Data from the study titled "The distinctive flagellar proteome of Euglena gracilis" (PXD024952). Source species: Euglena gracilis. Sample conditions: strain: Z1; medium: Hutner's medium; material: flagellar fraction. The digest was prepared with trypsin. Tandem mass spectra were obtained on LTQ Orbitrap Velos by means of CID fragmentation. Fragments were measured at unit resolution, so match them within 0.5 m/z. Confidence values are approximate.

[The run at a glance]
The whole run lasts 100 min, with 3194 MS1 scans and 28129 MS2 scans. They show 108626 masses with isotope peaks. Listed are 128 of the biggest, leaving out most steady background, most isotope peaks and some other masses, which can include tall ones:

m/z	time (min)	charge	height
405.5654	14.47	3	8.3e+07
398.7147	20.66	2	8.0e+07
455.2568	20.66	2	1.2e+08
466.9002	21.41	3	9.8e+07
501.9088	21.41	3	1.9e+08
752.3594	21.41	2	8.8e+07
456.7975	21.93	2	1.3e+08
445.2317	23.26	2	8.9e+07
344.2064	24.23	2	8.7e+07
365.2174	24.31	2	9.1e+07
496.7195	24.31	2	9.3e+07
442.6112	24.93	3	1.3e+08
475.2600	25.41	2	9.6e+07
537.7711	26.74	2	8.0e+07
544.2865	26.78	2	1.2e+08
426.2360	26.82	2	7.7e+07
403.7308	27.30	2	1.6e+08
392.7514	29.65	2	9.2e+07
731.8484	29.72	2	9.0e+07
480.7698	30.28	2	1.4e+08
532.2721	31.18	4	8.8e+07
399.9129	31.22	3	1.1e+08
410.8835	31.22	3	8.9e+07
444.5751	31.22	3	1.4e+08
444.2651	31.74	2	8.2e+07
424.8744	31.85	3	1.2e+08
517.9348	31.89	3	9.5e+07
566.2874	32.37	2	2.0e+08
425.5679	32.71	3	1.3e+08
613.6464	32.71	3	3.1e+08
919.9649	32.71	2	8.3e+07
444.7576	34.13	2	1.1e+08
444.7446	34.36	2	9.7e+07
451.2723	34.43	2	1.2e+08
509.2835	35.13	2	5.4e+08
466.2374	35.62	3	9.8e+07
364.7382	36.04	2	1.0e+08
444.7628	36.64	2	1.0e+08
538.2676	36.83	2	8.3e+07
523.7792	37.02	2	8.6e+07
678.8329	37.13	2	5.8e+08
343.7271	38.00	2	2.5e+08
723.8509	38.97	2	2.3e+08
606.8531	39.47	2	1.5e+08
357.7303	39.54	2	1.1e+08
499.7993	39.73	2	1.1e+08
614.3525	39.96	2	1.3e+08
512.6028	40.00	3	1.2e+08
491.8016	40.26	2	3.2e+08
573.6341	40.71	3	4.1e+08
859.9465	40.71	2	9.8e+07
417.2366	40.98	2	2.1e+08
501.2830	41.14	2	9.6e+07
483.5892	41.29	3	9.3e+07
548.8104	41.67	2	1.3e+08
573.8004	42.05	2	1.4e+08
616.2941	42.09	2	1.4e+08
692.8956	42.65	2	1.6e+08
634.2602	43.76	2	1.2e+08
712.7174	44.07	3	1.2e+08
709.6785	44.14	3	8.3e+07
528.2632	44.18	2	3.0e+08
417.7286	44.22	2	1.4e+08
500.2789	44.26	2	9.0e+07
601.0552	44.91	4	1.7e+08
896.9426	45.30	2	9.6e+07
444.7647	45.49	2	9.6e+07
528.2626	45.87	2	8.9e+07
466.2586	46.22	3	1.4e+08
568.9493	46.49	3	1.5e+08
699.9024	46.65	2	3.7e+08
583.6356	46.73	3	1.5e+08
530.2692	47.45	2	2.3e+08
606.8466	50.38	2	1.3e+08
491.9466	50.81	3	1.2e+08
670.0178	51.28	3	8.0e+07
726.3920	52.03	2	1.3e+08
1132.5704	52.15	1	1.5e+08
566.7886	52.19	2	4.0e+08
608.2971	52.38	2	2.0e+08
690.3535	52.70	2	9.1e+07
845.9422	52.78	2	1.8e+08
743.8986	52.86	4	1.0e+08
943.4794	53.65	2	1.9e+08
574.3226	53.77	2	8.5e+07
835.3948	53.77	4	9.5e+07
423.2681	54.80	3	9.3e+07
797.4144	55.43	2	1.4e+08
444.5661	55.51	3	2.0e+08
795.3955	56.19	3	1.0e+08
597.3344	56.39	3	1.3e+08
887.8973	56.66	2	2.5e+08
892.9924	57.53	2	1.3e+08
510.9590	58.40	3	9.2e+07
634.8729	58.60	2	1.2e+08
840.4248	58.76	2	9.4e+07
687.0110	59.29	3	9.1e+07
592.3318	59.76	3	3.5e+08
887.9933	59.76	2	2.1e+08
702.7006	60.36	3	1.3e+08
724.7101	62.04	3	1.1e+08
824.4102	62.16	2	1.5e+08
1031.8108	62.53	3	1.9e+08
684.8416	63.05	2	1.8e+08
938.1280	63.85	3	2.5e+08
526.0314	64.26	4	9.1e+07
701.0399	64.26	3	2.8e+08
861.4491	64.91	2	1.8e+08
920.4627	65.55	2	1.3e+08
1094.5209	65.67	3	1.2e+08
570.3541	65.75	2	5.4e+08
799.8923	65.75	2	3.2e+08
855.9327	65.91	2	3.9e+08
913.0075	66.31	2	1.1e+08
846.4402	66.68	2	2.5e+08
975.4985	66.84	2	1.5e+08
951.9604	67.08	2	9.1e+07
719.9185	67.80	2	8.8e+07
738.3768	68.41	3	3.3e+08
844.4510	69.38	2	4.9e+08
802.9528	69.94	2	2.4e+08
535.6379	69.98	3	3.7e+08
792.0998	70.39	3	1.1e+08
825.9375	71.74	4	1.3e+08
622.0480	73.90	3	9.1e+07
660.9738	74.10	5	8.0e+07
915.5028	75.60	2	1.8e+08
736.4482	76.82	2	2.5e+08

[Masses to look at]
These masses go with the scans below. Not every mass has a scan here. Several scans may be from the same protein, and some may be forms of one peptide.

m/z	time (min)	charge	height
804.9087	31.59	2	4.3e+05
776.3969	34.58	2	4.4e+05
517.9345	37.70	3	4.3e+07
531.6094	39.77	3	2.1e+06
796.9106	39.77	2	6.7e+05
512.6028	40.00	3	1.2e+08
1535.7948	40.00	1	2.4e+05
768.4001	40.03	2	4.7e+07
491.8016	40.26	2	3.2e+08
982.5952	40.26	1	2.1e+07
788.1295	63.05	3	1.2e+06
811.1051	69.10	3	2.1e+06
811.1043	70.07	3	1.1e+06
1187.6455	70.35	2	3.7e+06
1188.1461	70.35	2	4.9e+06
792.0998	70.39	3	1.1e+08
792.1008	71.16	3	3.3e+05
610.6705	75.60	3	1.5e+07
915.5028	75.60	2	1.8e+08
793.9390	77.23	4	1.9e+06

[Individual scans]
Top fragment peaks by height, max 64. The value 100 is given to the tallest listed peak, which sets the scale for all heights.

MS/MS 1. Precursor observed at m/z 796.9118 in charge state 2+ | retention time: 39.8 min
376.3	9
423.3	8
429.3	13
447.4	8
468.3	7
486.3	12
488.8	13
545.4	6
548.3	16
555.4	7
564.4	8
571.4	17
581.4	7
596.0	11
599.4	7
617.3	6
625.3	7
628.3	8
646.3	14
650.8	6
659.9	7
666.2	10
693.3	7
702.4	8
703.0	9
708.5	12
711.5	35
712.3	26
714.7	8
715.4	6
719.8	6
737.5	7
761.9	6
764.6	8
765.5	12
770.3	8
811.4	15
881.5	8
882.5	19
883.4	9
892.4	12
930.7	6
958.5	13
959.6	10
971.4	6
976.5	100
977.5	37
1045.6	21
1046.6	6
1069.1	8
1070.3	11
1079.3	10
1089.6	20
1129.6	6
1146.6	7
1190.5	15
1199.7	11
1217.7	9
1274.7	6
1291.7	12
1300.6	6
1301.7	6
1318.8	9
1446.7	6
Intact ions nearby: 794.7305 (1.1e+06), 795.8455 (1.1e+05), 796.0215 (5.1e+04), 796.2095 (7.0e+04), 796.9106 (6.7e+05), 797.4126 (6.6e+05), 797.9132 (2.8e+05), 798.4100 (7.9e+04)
Hits:
1. GLMTTIH[Carbamidomethyl]AYTATQK (prob. 90%)
Peak identities: 376.3 (y3), 429.3 (y4-H2O), 447.4 (y4), 486.3 (b5-H2O), 488.8 (y8++), 545.4 (y9++), 548.3 (y5), 596.0 (y10++), 599.4 (b6-H2O), 617.3 (b6), 646.3 (y11++), 659.9 (b12++), 693.3 (y6-H2O), 703.0 (y12-H2O++), 711.5 (y6), 765.5 (y7-NH3), 811.4 (b7), 882.5 (b8), 883.4 (b8 M+1), 958.5 (y8-H2O), 959.6 (y8-H2O M+1), 976.5 (y8), 977.5 (y8 M+1), 1045.6 (b9), 1046.6 (b9 M+1), 1089.6 (y9), 1129.6 (b10-NH3), 1146.6 (b10), 1190.5 (y10), 1199.7 (b11-H2O), 1217.7 (b11), 1274.7 (y11-NH3), 1291.7 (y11), 1300.6 (b12-H2O), 1446.7 (b13)

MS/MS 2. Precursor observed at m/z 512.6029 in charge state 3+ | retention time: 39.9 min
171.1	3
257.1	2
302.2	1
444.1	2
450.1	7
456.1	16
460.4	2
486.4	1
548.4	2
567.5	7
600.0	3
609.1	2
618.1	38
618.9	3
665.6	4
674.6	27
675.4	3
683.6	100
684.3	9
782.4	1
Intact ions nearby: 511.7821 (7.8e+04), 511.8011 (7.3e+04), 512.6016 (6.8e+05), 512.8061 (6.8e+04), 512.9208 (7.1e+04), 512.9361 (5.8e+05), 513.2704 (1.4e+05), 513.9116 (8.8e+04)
Against scan 1, this peptide measures about 57.02 Da lighter. Shared peaks include scan 1's y5. Moved by the same mass, divided by the ion's charge: that scan's y8++ to 460.4, y10++ to 567.5, y11++ to 618.1.
Hits:
1. GLMTTIHAYTATQK (prob. 90%)
Peak identities: 171.1 (b2), 257.1 (y2-H2O), 302.2 (b3), 456.1 (y12+++), 460.4 (y8++), 548.4 (y5), 567.5 (y10++), 618.1 (y11++), 674.6 (y12-H2O++), 683.6 (y12++), 782.4 (y7)

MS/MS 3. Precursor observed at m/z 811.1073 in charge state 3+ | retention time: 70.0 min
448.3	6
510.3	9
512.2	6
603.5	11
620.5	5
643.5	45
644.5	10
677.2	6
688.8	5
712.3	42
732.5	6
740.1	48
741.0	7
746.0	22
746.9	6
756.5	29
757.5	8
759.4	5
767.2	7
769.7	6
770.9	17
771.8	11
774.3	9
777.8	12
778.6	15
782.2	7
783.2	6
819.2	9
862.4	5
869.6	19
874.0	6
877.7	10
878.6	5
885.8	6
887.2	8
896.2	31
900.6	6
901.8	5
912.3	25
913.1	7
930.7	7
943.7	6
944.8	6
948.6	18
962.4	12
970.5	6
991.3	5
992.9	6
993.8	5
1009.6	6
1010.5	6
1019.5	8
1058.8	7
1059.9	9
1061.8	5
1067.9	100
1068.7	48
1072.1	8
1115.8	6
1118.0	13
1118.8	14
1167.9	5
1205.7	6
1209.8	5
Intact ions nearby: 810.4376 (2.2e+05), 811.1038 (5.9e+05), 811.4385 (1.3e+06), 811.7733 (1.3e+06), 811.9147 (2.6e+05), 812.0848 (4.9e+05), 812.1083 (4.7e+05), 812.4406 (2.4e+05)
Hits:
1. VPTPDVSVVDLTFLAEKD[Carbamidomethyl]TSIK (prob. 50%)
2. VPTPDVSVVDLTFLAE[Carbamidomethyl]KDTSIK (prob. 15%)
3. VPTPDVSVVDLTFLAEK[Carbamidomethyl]DTSIK (prob. 5%)
The doubt is over which residue is modified.
Peak identities (top candidate): 448.3 (y4), 510.3 (b5), 603.5 (y5-NH3 or b12-H2O++), 620.5 (y5), 712.3 (y12++ or y19+++), 746.0 (y20+++), 819.2 (y14++), 877.7 (y7), 878.6 (y7 M+1), 912.3 (y16++), 948.6 (y8), 1009.6 (b10), 1061.8 (y9), 1067.9 (y19++), 1118.0 (y20++), 1205.7 (b12-H2O)

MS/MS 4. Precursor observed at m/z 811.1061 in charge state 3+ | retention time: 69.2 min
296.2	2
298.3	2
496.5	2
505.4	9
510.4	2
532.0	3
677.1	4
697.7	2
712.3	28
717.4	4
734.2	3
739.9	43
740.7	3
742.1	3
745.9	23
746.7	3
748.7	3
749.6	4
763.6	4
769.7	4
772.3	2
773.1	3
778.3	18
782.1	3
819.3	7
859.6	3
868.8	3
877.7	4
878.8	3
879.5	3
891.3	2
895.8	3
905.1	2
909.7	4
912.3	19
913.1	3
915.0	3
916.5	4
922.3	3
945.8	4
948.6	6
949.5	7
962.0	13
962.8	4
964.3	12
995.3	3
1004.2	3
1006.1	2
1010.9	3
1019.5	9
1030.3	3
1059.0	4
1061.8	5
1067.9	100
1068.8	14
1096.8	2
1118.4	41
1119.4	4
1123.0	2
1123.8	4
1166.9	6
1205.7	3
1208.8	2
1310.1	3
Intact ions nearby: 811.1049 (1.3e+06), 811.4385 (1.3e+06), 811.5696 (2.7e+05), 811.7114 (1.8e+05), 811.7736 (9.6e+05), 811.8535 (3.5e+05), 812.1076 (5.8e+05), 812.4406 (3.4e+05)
Hits: no reliable match

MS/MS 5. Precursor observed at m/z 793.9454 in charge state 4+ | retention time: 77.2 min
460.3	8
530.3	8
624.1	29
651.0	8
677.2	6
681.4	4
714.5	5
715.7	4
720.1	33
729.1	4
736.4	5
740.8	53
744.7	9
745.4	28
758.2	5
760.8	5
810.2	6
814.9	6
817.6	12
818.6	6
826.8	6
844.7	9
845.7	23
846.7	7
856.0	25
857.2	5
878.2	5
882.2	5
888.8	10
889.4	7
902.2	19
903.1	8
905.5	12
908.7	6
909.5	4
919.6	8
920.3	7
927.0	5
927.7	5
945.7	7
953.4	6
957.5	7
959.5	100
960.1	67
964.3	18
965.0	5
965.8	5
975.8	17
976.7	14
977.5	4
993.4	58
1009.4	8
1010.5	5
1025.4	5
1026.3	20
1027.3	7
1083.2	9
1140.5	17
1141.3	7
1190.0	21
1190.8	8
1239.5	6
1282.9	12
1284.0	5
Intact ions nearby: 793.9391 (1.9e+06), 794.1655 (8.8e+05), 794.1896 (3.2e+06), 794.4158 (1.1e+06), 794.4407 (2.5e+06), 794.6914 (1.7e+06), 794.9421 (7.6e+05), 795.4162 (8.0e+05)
Hits:
1. VPTPDVSVVDLTFLAEKDTSIKEIDSLLK (prob. 90%)
Peak identities: 460.3 (y4), 624.1 (y11++), 651.0 (y17+++), 745.4 (y13++), 810.2 (y14++), 817.6 (y7), 818.6 (y7 M+1), 845.7 (y15++), 888.8 (y24+++), 902.2 (y16++), 905.5 (b25+++), 945.7 (y8), 959.5 (y26+++), 964.3 (b18++), 975.8 (y17++), 993.4 (y27+++), 1009.4 (b10), 1010.5 (b10 M+1), 1026.3 (y18++), 1140.5 (y20++), 1190.0 (y21++), 1239.5 (y22++), 1282.9 (y23++)

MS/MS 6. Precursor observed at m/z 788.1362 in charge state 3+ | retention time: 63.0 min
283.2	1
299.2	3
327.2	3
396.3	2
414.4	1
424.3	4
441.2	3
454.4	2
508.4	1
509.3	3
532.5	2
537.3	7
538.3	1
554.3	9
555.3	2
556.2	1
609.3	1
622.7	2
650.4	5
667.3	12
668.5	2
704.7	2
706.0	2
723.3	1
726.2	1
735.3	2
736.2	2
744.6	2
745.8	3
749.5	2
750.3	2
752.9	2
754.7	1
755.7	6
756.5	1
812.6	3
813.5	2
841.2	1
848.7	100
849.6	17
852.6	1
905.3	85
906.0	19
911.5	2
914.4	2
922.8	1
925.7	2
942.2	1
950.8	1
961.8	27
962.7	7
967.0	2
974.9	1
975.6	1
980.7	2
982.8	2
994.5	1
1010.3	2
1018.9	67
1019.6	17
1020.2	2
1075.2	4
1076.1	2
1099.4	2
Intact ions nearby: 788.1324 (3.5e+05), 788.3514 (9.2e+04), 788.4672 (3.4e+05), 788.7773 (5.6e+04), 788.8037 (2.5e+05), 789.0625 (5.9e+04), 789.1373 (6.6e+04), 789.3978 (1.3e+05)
Hits:
1. AAAINIIPSTTGAAKAVGEVLPAVK (prob. 99%)
Peak identities: 327.2 (b4), 424.3 (b5-NH3), 441.2 (b5), 509.3 (y5-H2O), 537.3 (b6-NH3), 538.3 (b6-NH3 M+1), 554.3 (b6), 555.3 (b6 M+1), 650.4 (b7-NH3), 667.3 (b7), 668.5 (b7 M+1), 812.6 (y8), 848.7 (y18++), 905.3 (y19++), 911.5 (y9), 961.8 (y20++), 1018.9 (y21++), 1075.2 (y22++)

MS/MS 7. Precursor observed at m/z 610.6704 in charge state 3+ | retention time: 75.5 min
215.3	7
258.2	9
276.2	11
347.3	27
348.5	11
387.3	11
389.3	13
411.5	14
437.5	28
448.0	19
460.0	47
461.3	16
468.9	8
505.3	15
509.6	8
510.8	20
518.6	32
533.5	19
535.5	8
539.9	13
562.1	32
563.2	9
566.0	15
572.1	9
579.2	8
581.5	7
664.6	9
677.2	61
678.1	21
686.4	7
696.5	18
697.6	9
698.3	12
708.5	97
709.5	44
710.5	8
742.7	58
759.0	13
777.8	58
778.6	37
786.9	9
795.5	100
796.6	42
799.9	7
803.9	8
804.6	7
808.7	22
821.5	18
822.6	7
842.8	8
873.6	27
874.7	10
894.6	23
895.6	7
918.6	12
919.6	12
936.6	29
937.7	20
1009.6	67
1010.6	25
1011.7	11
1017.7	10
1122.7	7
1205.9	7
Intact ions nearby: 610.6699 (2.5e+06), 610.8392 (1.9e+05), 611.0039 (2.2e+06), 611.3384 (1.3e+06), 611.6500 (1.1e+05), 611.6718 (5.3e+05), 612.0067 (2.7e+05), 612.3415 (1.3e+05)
Relative to scan 5, this peptide measures about 1342.76 Da lighter. The peaks in common include scan 5's b10. Shifted by that mass, divided by the ion's charge: scan 5's y20++ to 468.9 (y8++ here), y21++ to 518.6 (y9++ here).
Hits:
1. VPTPDVSVVDLTFLAEK (prob. 98%)
Peak identities: 258.2 (y2-H2O), 276.2 (y2), 347.3 (y3), 389.3 (b8-H2O++), 411.5 (y7++), 448.0 (b9++), 468.9 (y8++), 505.3 (b10++), 518.6 (y9++), 562.1 (b11++), 677.2 (b13-H2O++), 696.5 (b7), 697.6 (b7 M+1), 708.5 (y6), 709.5 (y6 M+1), 742.7 (b14++), 777.8 (b15++), 795.5 (b8), 796.6 (b8 M+1), 804.6 (y7-NH3), 821.5 (y7), 822.6 (y7 M+1), 842.8 (b16++), 894.6 (b9), 895.6 (b9 M+1), 918.6 (y8-H2O), 936.6 (y8), 937.7 (y8 M+1), 1009.6 (b10), 1010.6 (b10 M+1), 1122.7 (b11)

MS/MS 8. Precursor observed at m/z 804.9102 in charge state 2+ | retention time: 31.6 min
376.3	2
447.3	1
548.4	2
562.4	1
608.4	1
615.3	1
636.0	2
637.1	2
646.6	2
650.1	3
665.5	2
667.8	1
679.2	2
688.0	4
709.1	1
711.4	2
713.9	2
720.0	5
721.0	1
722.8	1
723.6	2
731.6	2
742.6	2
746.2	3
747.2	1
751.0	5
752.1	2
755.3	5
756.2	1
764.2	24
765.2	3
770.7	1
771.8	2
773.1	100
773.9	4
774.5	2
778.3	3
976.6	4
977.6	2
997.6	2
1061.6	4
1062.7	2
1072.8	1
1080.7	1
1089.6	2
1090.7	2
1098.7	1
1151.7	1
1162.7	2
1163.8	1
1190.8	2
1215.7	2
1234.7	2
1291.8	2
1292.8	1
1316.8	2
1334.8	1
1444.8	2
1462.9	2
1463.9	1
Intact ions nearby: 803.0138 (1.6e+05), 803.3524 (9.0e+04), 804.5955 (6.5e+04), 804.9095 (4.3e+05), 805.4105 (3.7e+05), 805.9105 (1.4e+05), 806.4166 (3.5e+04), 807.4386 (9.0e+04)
Compared with scan 1, the neutral mass is about 16.00 Da heavier. The peaks in common include that scan's y8 and y11++. Shifted by that mass: that scan's b9 to 1061.6.
Hits:
1. GLM[Oxidation]TTIH[Carbamidomethyl]AYTATQK (prob. 70%)
Peak identities: 646.6 (y11++), 720.0 (y12++), 976.6 (y8), 977.6 (y8 M+1), 1061.6 (b9), 1062.7 (b9 M+1)

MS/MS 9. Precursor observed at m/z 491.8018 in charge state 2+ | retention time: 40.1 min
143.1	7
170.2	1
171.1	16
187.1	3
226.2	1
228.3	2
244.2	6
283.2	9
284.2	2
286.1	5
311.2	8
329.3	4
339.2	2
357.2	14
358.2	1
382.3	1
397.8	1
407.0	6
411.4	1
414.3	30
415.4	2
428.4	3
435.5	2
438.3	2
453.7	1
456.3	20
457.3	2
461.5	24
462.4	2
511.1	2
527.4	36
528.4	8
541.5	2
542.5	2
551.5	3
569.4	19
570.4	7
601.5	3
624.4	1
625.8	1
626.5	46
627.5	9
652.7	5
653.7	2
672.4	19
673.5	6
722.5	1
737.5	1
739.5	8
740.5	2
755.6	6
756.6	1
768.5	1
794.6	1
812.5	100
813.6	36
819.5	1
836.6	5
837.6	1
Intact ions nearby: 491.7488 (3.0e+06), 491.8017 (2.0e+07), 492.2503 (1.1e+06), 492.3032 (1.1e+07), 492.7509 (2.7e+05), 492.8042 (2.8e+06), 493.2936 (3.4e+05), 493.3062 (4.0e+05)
Hits:
1. AVGEVLPAVK (prob. 99%)
Peak identities: 171.1 (b2), 329.3 (a4), 339.2 (b4-H2O), 357.2 (b4), 358.2 (b4 M+1), 407.0 (y8++), 414.3 (y4), 415.4 (y4 M+1), 428.4 (a5), 438.3 (b5-H2O), 456.3 (b5), 457.3 (b5 M+1), 527.4 (y5), 528.4 (y5 M+1), 551.5 (b6-H2O), 569.4 (b6), 570.4 (b6 M+1), 626.5 (y6), 627.5 (y6 M+1), 755.6 (y7), 756.6 (y7 M+1), 812.5 (y8), 813.6 (y8 M+1), 836.6 (b9), 837.6 (b9 M+1)

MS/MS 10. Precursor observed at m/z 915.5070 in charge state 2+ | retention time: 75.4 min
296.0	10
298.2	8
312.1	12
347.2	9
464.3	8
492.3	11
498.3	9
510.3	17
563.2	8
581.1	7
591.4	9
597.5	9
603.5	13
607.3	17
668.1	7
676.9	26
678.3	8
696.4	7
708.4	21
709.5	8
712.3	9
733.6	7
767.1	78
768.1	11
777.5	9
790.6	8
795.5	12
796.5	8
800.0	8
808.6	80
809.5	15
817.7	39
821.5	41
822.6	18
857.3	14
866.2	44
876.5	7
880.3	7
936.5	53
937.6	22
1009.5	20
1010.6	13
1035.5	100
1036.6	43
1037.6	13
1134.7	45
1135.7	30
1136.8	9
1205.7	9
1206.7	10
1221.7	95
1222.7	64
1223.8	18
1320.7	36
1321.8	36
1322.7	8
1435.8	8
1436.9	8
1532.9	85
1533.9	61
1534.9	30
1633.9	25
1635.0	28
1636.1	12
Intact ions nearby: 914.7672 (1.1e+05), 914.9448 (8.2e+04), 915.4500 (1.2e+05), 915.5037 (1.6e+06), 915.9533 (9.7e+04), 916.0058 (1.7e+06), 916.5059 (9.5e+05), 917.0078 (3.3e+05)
The same neutral mass as scan 7, at another charge and at about the same time. Recurring here: that scan's b7, b8, b10, y3, y6, y7 and y8.
Hits:
1. VPTPDVSVVDLTFLAEK (prob. 99%)
Peak identities: 298.2 (b3), 347.2 (y3), 492.3 (b5-H2O), 510.3 (b5), 591.4 (b6-H2O), 607.3 (y5), 678.3 (b7-H2O), 696.4 (b7), 708.4 (y6), 709.5 (y6 M+1), 767.1 (y14++), 777.5 (b8-H2O), 795.5 (b8), 796.5 (b8 M+1), 808.6 (y15-H2O++), 817.7 (y15++), 821.5 (y7), 822.6 (y7 M+1), 866.2 (y16++), 876.5 (b9-H2O), 936.5 (y8), 937.6 (y8 M+1), 1009.5 (b10), 1010.6 (b10 M+1), 1035.5 (y9), 1036.6 (y9 M+1), 1134.7 (y10), 1135.7 (y10 M+1), 1205.7 (b12-H2O), 1221.7 (y11), 1222.7 (y11 M+1), 1320.7 (y12), 1321.8 (y12 M+1), 1435.8 (y13), 1436.9 (y13 M+1), 1532.9 (y14), 1533.9 (y14 M+1), 1633.9 (y15), 1635.0 (y15 M+1)

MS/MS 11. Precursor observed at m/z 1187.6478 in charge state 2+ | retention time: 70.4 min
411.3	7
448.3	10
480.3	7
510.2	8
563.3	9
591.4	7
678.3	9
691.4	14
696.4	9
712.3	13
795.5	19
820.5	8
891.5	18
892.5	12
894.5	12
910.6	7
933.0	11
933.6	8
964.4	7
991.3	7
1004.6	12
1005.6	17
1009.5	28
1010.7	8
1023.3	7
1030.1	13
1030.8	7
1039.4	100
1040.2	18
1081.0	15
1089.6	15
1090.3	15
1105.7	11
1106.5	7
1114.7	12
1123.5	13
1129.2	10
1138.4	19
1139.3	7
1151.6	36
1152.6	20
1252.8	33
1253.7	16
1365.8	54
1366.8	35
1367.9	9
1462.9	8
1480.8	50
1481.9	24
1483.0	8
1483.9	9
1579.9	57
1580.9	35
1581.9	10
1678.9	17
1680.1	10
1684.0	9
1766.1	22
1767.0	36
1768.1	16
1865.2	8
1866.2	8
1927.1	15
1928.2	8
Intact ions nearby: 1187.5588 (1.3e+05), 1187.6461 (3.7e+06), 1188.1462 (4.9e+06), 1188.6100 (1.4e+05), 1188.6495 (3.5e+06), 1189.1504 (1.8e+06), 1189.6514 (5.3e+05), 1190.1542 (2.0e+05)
Against scan 10, this peptide measures about 544.28 Da heavier. Shared peaks include that scan's b5, b7, b8 and b10. Shifted by that mass: scan 10's y3 to 891.5 (y8 here), y5 to 1151.6 (y10 here), y6 to 1252.8 (y11 here), y7 to 1365.8 (y12 here), y8 to 1480.8 (y13 here).
Hits:
1. VPTPDVSVVDLTFLAEKDTSIK (prob. 99%)
Peak identities: 448.3 (y4), 510.2 (b5), 563.3 (y5), 591.4 (b6-H2O), 678.3 (b7-H2O), 691.4 (y6), 696.4 (b7), 795.5 (b8), 820.5 (y7), 891.5 (y8), 892.5 (y8 M+1), 894.5 (b9), 933.0 (y17++), 964.4 (b18++), 1004.6 (y9), 1009.5 (b10), 1010.7 (b10 M+1), 1030.1 (y19-H2O++), 1039.4 (y19++), 1089.6 (y20++), 1114.7 (b21++), 1129.2 (y21-H2O++), 1138.4 (y21++), 1151.6 (y10), 1152.6 (y10 M+1), 1252.8 (y11), 1253.7 (y11 M+1), 1365.8 (y12), 1366.8 (y12 M+1), 1462.9 (y13-H2O), 1480.8 (y13), 1481.9 (y13 M+1), 1483.9 (b14), 1579.9 (y14), 1580.9 (y14 M+1), 1678.9 (y15), 1684.0 (b16), 1766.1 (y16), 1865.2 (y17), 1866.2 (y17 M+1), 1927.1 (b18), 1928.2 (b18 M+1)

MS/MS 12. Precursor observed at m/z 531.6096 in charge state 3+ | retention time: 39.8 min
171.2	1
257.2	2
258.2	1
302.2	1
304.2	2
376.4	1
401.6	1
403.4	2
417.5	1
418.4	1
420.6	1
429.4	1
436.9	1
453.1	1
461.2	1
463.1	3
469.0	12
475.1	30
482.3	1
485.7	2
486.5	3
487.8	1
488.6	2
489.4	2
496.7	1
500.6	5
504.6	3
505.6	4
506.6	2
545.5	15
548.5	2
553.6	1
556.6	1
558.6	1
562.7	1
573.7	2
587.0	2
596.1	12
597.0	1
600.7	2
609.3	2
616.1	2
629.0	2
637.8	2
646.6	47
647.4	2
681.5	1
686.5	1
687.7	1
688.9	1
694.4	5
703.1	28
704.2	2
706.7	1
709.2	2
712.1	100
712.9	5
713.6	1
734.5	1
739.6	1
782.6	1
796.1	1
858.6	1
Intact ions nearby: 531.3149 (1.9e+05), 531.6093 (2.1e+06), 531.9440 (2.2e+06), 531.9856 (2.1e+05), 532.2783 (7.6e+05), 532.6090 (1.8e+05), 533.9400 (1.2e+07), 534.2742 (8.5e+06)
Same neutral mass as scan 1, at another charge and at about the same time. The peaks in common include scan 1's y5, y9++, y10++ and y11++.
Hits:
1. GLMTTIH[Carbamidomethyl]AYTATQK (prob. 75%)
Peak identities: 257.2 (y2-H2O), 469.0 (y12-H2O+++), 475.1 (y12+++), 486.5 (b5-H2O), 504.6 (b5), 545.5 (y9++), 548.5 (y5), 596.1 (y10++), 609.3 (b11++), 646.6 (y11++), 694.4 (y6-NH3), 703.1 (y12-H2O++), 712.1 (y12++)

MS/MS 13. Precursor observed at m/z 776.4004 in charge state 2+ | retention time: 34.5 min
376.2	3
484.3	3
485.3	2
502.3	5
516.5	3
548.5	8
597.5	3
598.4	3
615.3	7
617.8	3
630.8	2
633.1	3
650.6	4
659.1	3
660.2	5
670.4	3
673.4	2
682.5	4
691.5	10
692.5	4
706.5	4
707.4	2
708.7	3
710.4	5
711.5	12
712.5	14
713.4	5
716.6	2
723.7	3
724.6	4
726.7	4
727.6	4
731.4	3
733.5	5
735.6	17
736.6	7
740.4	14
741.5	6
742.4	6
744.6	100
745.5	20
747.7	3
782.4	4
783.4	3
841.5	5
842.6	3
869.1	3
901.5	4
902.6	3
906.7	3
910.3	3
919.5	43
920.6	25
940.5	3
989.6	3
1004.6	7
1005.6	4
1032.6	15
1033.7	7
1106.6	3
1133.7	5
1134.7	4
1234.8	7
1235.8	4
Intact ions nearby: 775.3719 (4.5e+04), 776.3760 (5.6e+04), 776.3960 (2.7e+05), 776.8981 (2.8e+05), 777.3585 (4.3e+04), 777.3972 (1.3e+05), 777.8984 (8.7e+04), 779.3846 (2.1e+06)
Relative to scan 2, this peptide measures about 16.00 Da heavier. Recurring here: scan 2's y5 and y7. Shifted by that mass, divided by the ion's charge: scan 2's y12++ to 691.5.
Hits:
1. GLM[Oxidation]TTIHAYTATQK (prob. 99%)
Peak identities: 376.2 (y3), 502.3 (b5-H2O), 548.5 (y5), 615.3 (b6-H2O), 691.5 (y12++), 711.5 (y6), 782.4 (y7), 841.5 (b8), 842.6 (b8 M+1), 901.5 (y8-H2O), 919.5 (y8), 920.6 (y8 M+1), 1004.6 (b9), 1005.6 (b9 M+1), 1032.6 (y9), 1033.7 (y9 M+1), 1133.7 (y10), 1134.7 (y10 M+1), 1234.8 (y11), 1235.8 (y11 M+1)

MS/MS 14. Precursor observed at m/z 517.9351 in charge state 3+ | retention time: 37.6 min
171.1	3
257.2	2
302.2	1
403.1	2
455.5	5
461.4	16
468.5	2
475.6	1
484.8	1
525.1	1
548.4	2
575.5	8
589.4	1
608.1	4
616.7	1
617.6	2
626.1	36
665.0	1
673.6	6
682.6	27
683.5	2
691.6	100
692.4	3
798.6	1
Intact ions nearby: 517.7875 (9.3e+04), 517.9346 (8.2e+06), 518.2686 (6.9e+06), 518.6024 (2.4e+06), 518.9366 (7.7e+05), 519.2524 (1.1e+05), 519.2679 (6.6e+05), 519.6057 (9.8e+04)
Against scan 2, this peptide measures about 16.00 Da heavier. The peaks in common include scan 2's b2. Shifted by that mass, divided by the ion's charge: scan 2's y8++ to 468.5, y10++ to 575.5, y11++ to 626.1, y12++ to 691.6, y12+++ to 461.4.
Hits:
1. GLMTTIH[Oxidation]AYTATQK (prob. 80%)
2. GLM[Oxidation]TTIHAYTATQK (prob. 10%)
The doubt is over which residue is modified.
Peak identities (top candidate): 171.1 (b2), 257.2 (y2-H2O), 461.4 (y12+++), 468.5 (y8++), 575.5 (y10++), 626.1 (y11++), 682.6 (y12-H2O++), 691.6 (y12++)

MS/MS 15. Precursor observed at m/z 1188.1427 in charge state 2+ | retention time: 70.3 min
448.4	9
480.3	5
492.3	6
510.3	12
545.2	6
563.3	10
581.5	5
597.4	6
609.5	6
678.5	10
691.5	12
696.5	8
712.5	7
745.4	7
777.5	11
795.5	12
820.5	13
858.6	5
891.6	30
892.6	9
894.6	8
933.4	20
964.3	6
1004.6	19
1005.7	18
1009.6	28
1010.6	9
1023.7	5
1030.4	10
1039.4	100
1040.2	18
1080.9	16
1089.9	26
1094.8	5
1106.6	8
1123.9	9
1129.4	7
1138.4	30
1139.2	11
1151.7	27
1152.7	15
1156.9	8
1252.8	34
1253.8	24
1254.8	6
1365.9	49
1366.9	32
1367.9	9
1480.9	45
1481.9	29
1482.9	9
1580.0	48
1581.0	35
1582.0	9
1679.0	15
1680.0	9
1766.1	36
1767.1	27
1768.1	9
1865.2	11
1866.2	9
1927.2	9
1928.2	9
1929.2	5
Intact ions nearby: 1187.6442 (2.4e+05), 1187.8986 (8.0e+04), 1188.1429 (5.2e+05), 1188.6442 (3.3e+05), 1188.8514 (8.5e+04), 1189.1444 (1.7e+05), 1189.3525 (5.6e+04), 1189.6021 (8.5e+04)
Hits:
1. VPTPDVSVVDLTFLAEKDTSIK picked at isotope +1 (prob. 99%)
Peak identities: 448.4 (y4), 492.3 (b5-H2O), 510.3 (b5), 545.2 (y5-H2O), 563.3 (y5), 581.5 (a6), 609.5 (b6), 678.5 (b7-H2O), 691.5 (y6), 696.5 (b7), 777.5 (b8-H2O), 795.5 (b8), 820.5 (y7), 891.6 (y8), 892.6 (y8 M+1), 894.6 (b9), 933.4 (y17++), 964.3 (b18++), 1004.6 (y9), 1009.6 (b10), 1010.6 (b10 M+1), 1039.4 (y19++), 1080.9 (y20-H2O++), 1089.9 (y20++), 1094.8 (a11), 1129.4 (y21-H2O++), 1138.4 (y21++), 1151.7 (y10), 1152.7 (y10 M+1), 1252.8 (y11), 1253.8 (y11 M+1), 1365.9 (y12), 1366.9 (y12 M+1), 1480.9 (y13), 1481.9 (y13 M+1), 1580.0 (y14), 1581.0 (y14 M+1), 1679.0 (y15), 1680.0 (y15 M+1), 1766.1 (y16), 1767.1 (y16 M+1), 1865.2 (y17), 1866.2 (y17 M+1), 1927.2 (b18), 1928.2 (b18 M+1)

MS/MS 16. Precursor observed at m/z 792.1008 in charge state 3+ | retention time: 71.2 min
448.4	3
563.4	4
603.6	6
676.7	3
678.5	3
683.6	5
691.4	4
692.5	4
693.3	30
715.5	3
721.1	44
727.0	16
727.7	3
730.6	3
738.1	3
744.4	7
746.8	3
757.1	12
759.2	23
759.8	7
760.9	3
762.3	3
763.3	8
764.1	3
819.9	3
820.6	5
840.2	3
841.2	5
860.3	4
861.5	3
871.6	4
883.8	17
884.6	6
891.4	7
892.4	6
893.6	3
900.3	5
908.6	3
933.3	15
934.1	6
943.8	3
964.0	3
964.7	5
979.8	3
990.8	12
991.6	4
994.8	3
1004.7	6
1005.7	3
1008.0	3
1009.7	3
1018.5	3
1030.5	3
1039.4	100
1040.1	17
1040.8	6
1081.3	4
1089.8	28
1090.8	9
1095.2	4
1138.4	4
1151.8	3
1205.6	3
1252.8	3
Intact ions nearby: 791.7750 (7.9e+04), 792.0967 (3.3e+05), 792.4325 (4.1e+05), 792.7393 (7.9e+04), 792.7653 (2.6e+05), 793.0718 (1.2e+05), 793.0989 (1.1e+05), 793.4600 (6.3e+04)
Same neutral mass as scan 11, in a different charge state. The peaks in common include that scan's y6, y7, y8, y9, y11, y17++, y19++ and y20++.
Hits:
1. VPTPDVSVVDLTFLAEKDTSIK (prob. 99%)
Peak identities: 448.4 (y4), 563.4 (y5), 691.4 (y6), 693.3 (y19+++), 721.1 (y20-H2O+++), 727.0 (y20+++), 759.2 (y21+++), 820.6 (y7), 883.8 (y16++), 891.4 (y8), 933.3 (y17++), 990.8 (y18++), 1004.7 (y9), 1005.7 (y9 M+1), 1009.7 (b10), 1039.4 (y19++), 1089.8 (y20++), 1252.8 (y11)

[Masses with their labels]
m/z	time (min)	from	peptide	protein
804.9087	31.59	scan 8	GLM[Oxidation]TTIH[Carbamidomethyl]AYTATQK (uncertain)	gapC, if the peptide is right
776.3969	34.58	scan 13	GLM[Oxidation]TTIHAYTATQK	gapC
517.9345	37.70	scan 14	GLMTTIH[Oxidation]AYTATQK (site uncertain)	gapC
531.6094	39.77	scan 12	GLMTTIH[Carbamidomethyl]AYTATQK (uncertain)	gapC, if the peptide is right
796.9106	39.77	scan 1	GLMTTIH[Carbamidomethyl]AYTATQK	gapC
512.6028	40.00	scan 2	GLMTTIHAYTATQK	gapC
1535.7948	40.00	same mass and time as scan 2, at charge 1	GLMTTIHAYTATQK	gapC
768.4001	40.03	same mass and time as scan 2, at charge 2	GLMTTIHAYTATQK	gapC
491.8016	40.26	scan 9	AVGEVLPAVK	gapC
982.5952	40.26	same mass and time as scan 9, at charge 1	AVGEVLPAVK	gapC
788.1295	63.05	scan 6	AAAINIIPSTTGAAKAVGEVLPAVK	gapC
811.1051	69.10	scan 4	unknown	-
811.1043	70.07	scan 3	VPTPDVSVVDLTFLAEKD[Carbamidomethyl]TSIK (uncertain)	gapC, if the peptide is right
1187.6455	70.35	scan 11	VPTPDVSVVDLTFLAEKDTSIK	gapC
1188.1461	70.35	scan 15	VPTPDVSVVDLTFLAEKDTSIK picked at isotope +1	gapC
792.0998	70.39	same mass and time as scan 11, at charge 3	VPTPDVSVVDLTFLAEKDTSIK	gapC
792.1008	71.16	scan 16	VPTPDVSVVDLTFLAEKDTSIK	gapC
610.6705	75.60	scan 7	VPTPDVSVVDLTFLAEK	gapC
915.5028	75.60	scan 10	VPTPDVSVVDLTFLAEK	gapC
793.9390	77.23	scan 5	VPTPDVSVVDLTFLAEKDTSIKEIDSLLK	gapC

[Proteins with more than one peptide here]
- Scans 1, 2, 5, 6, 7, 9, 10, 11, 13, 14, 15 and 16: 6 peptides of Glyceraldehyde-3-phosphate dehydrogenase (gapC, Q43311, Euglena gracilis). These scans cover residues 188-201, 216-240 and 250-278 of its 353 residues. Scans 3, 8 and 12 may belong here too.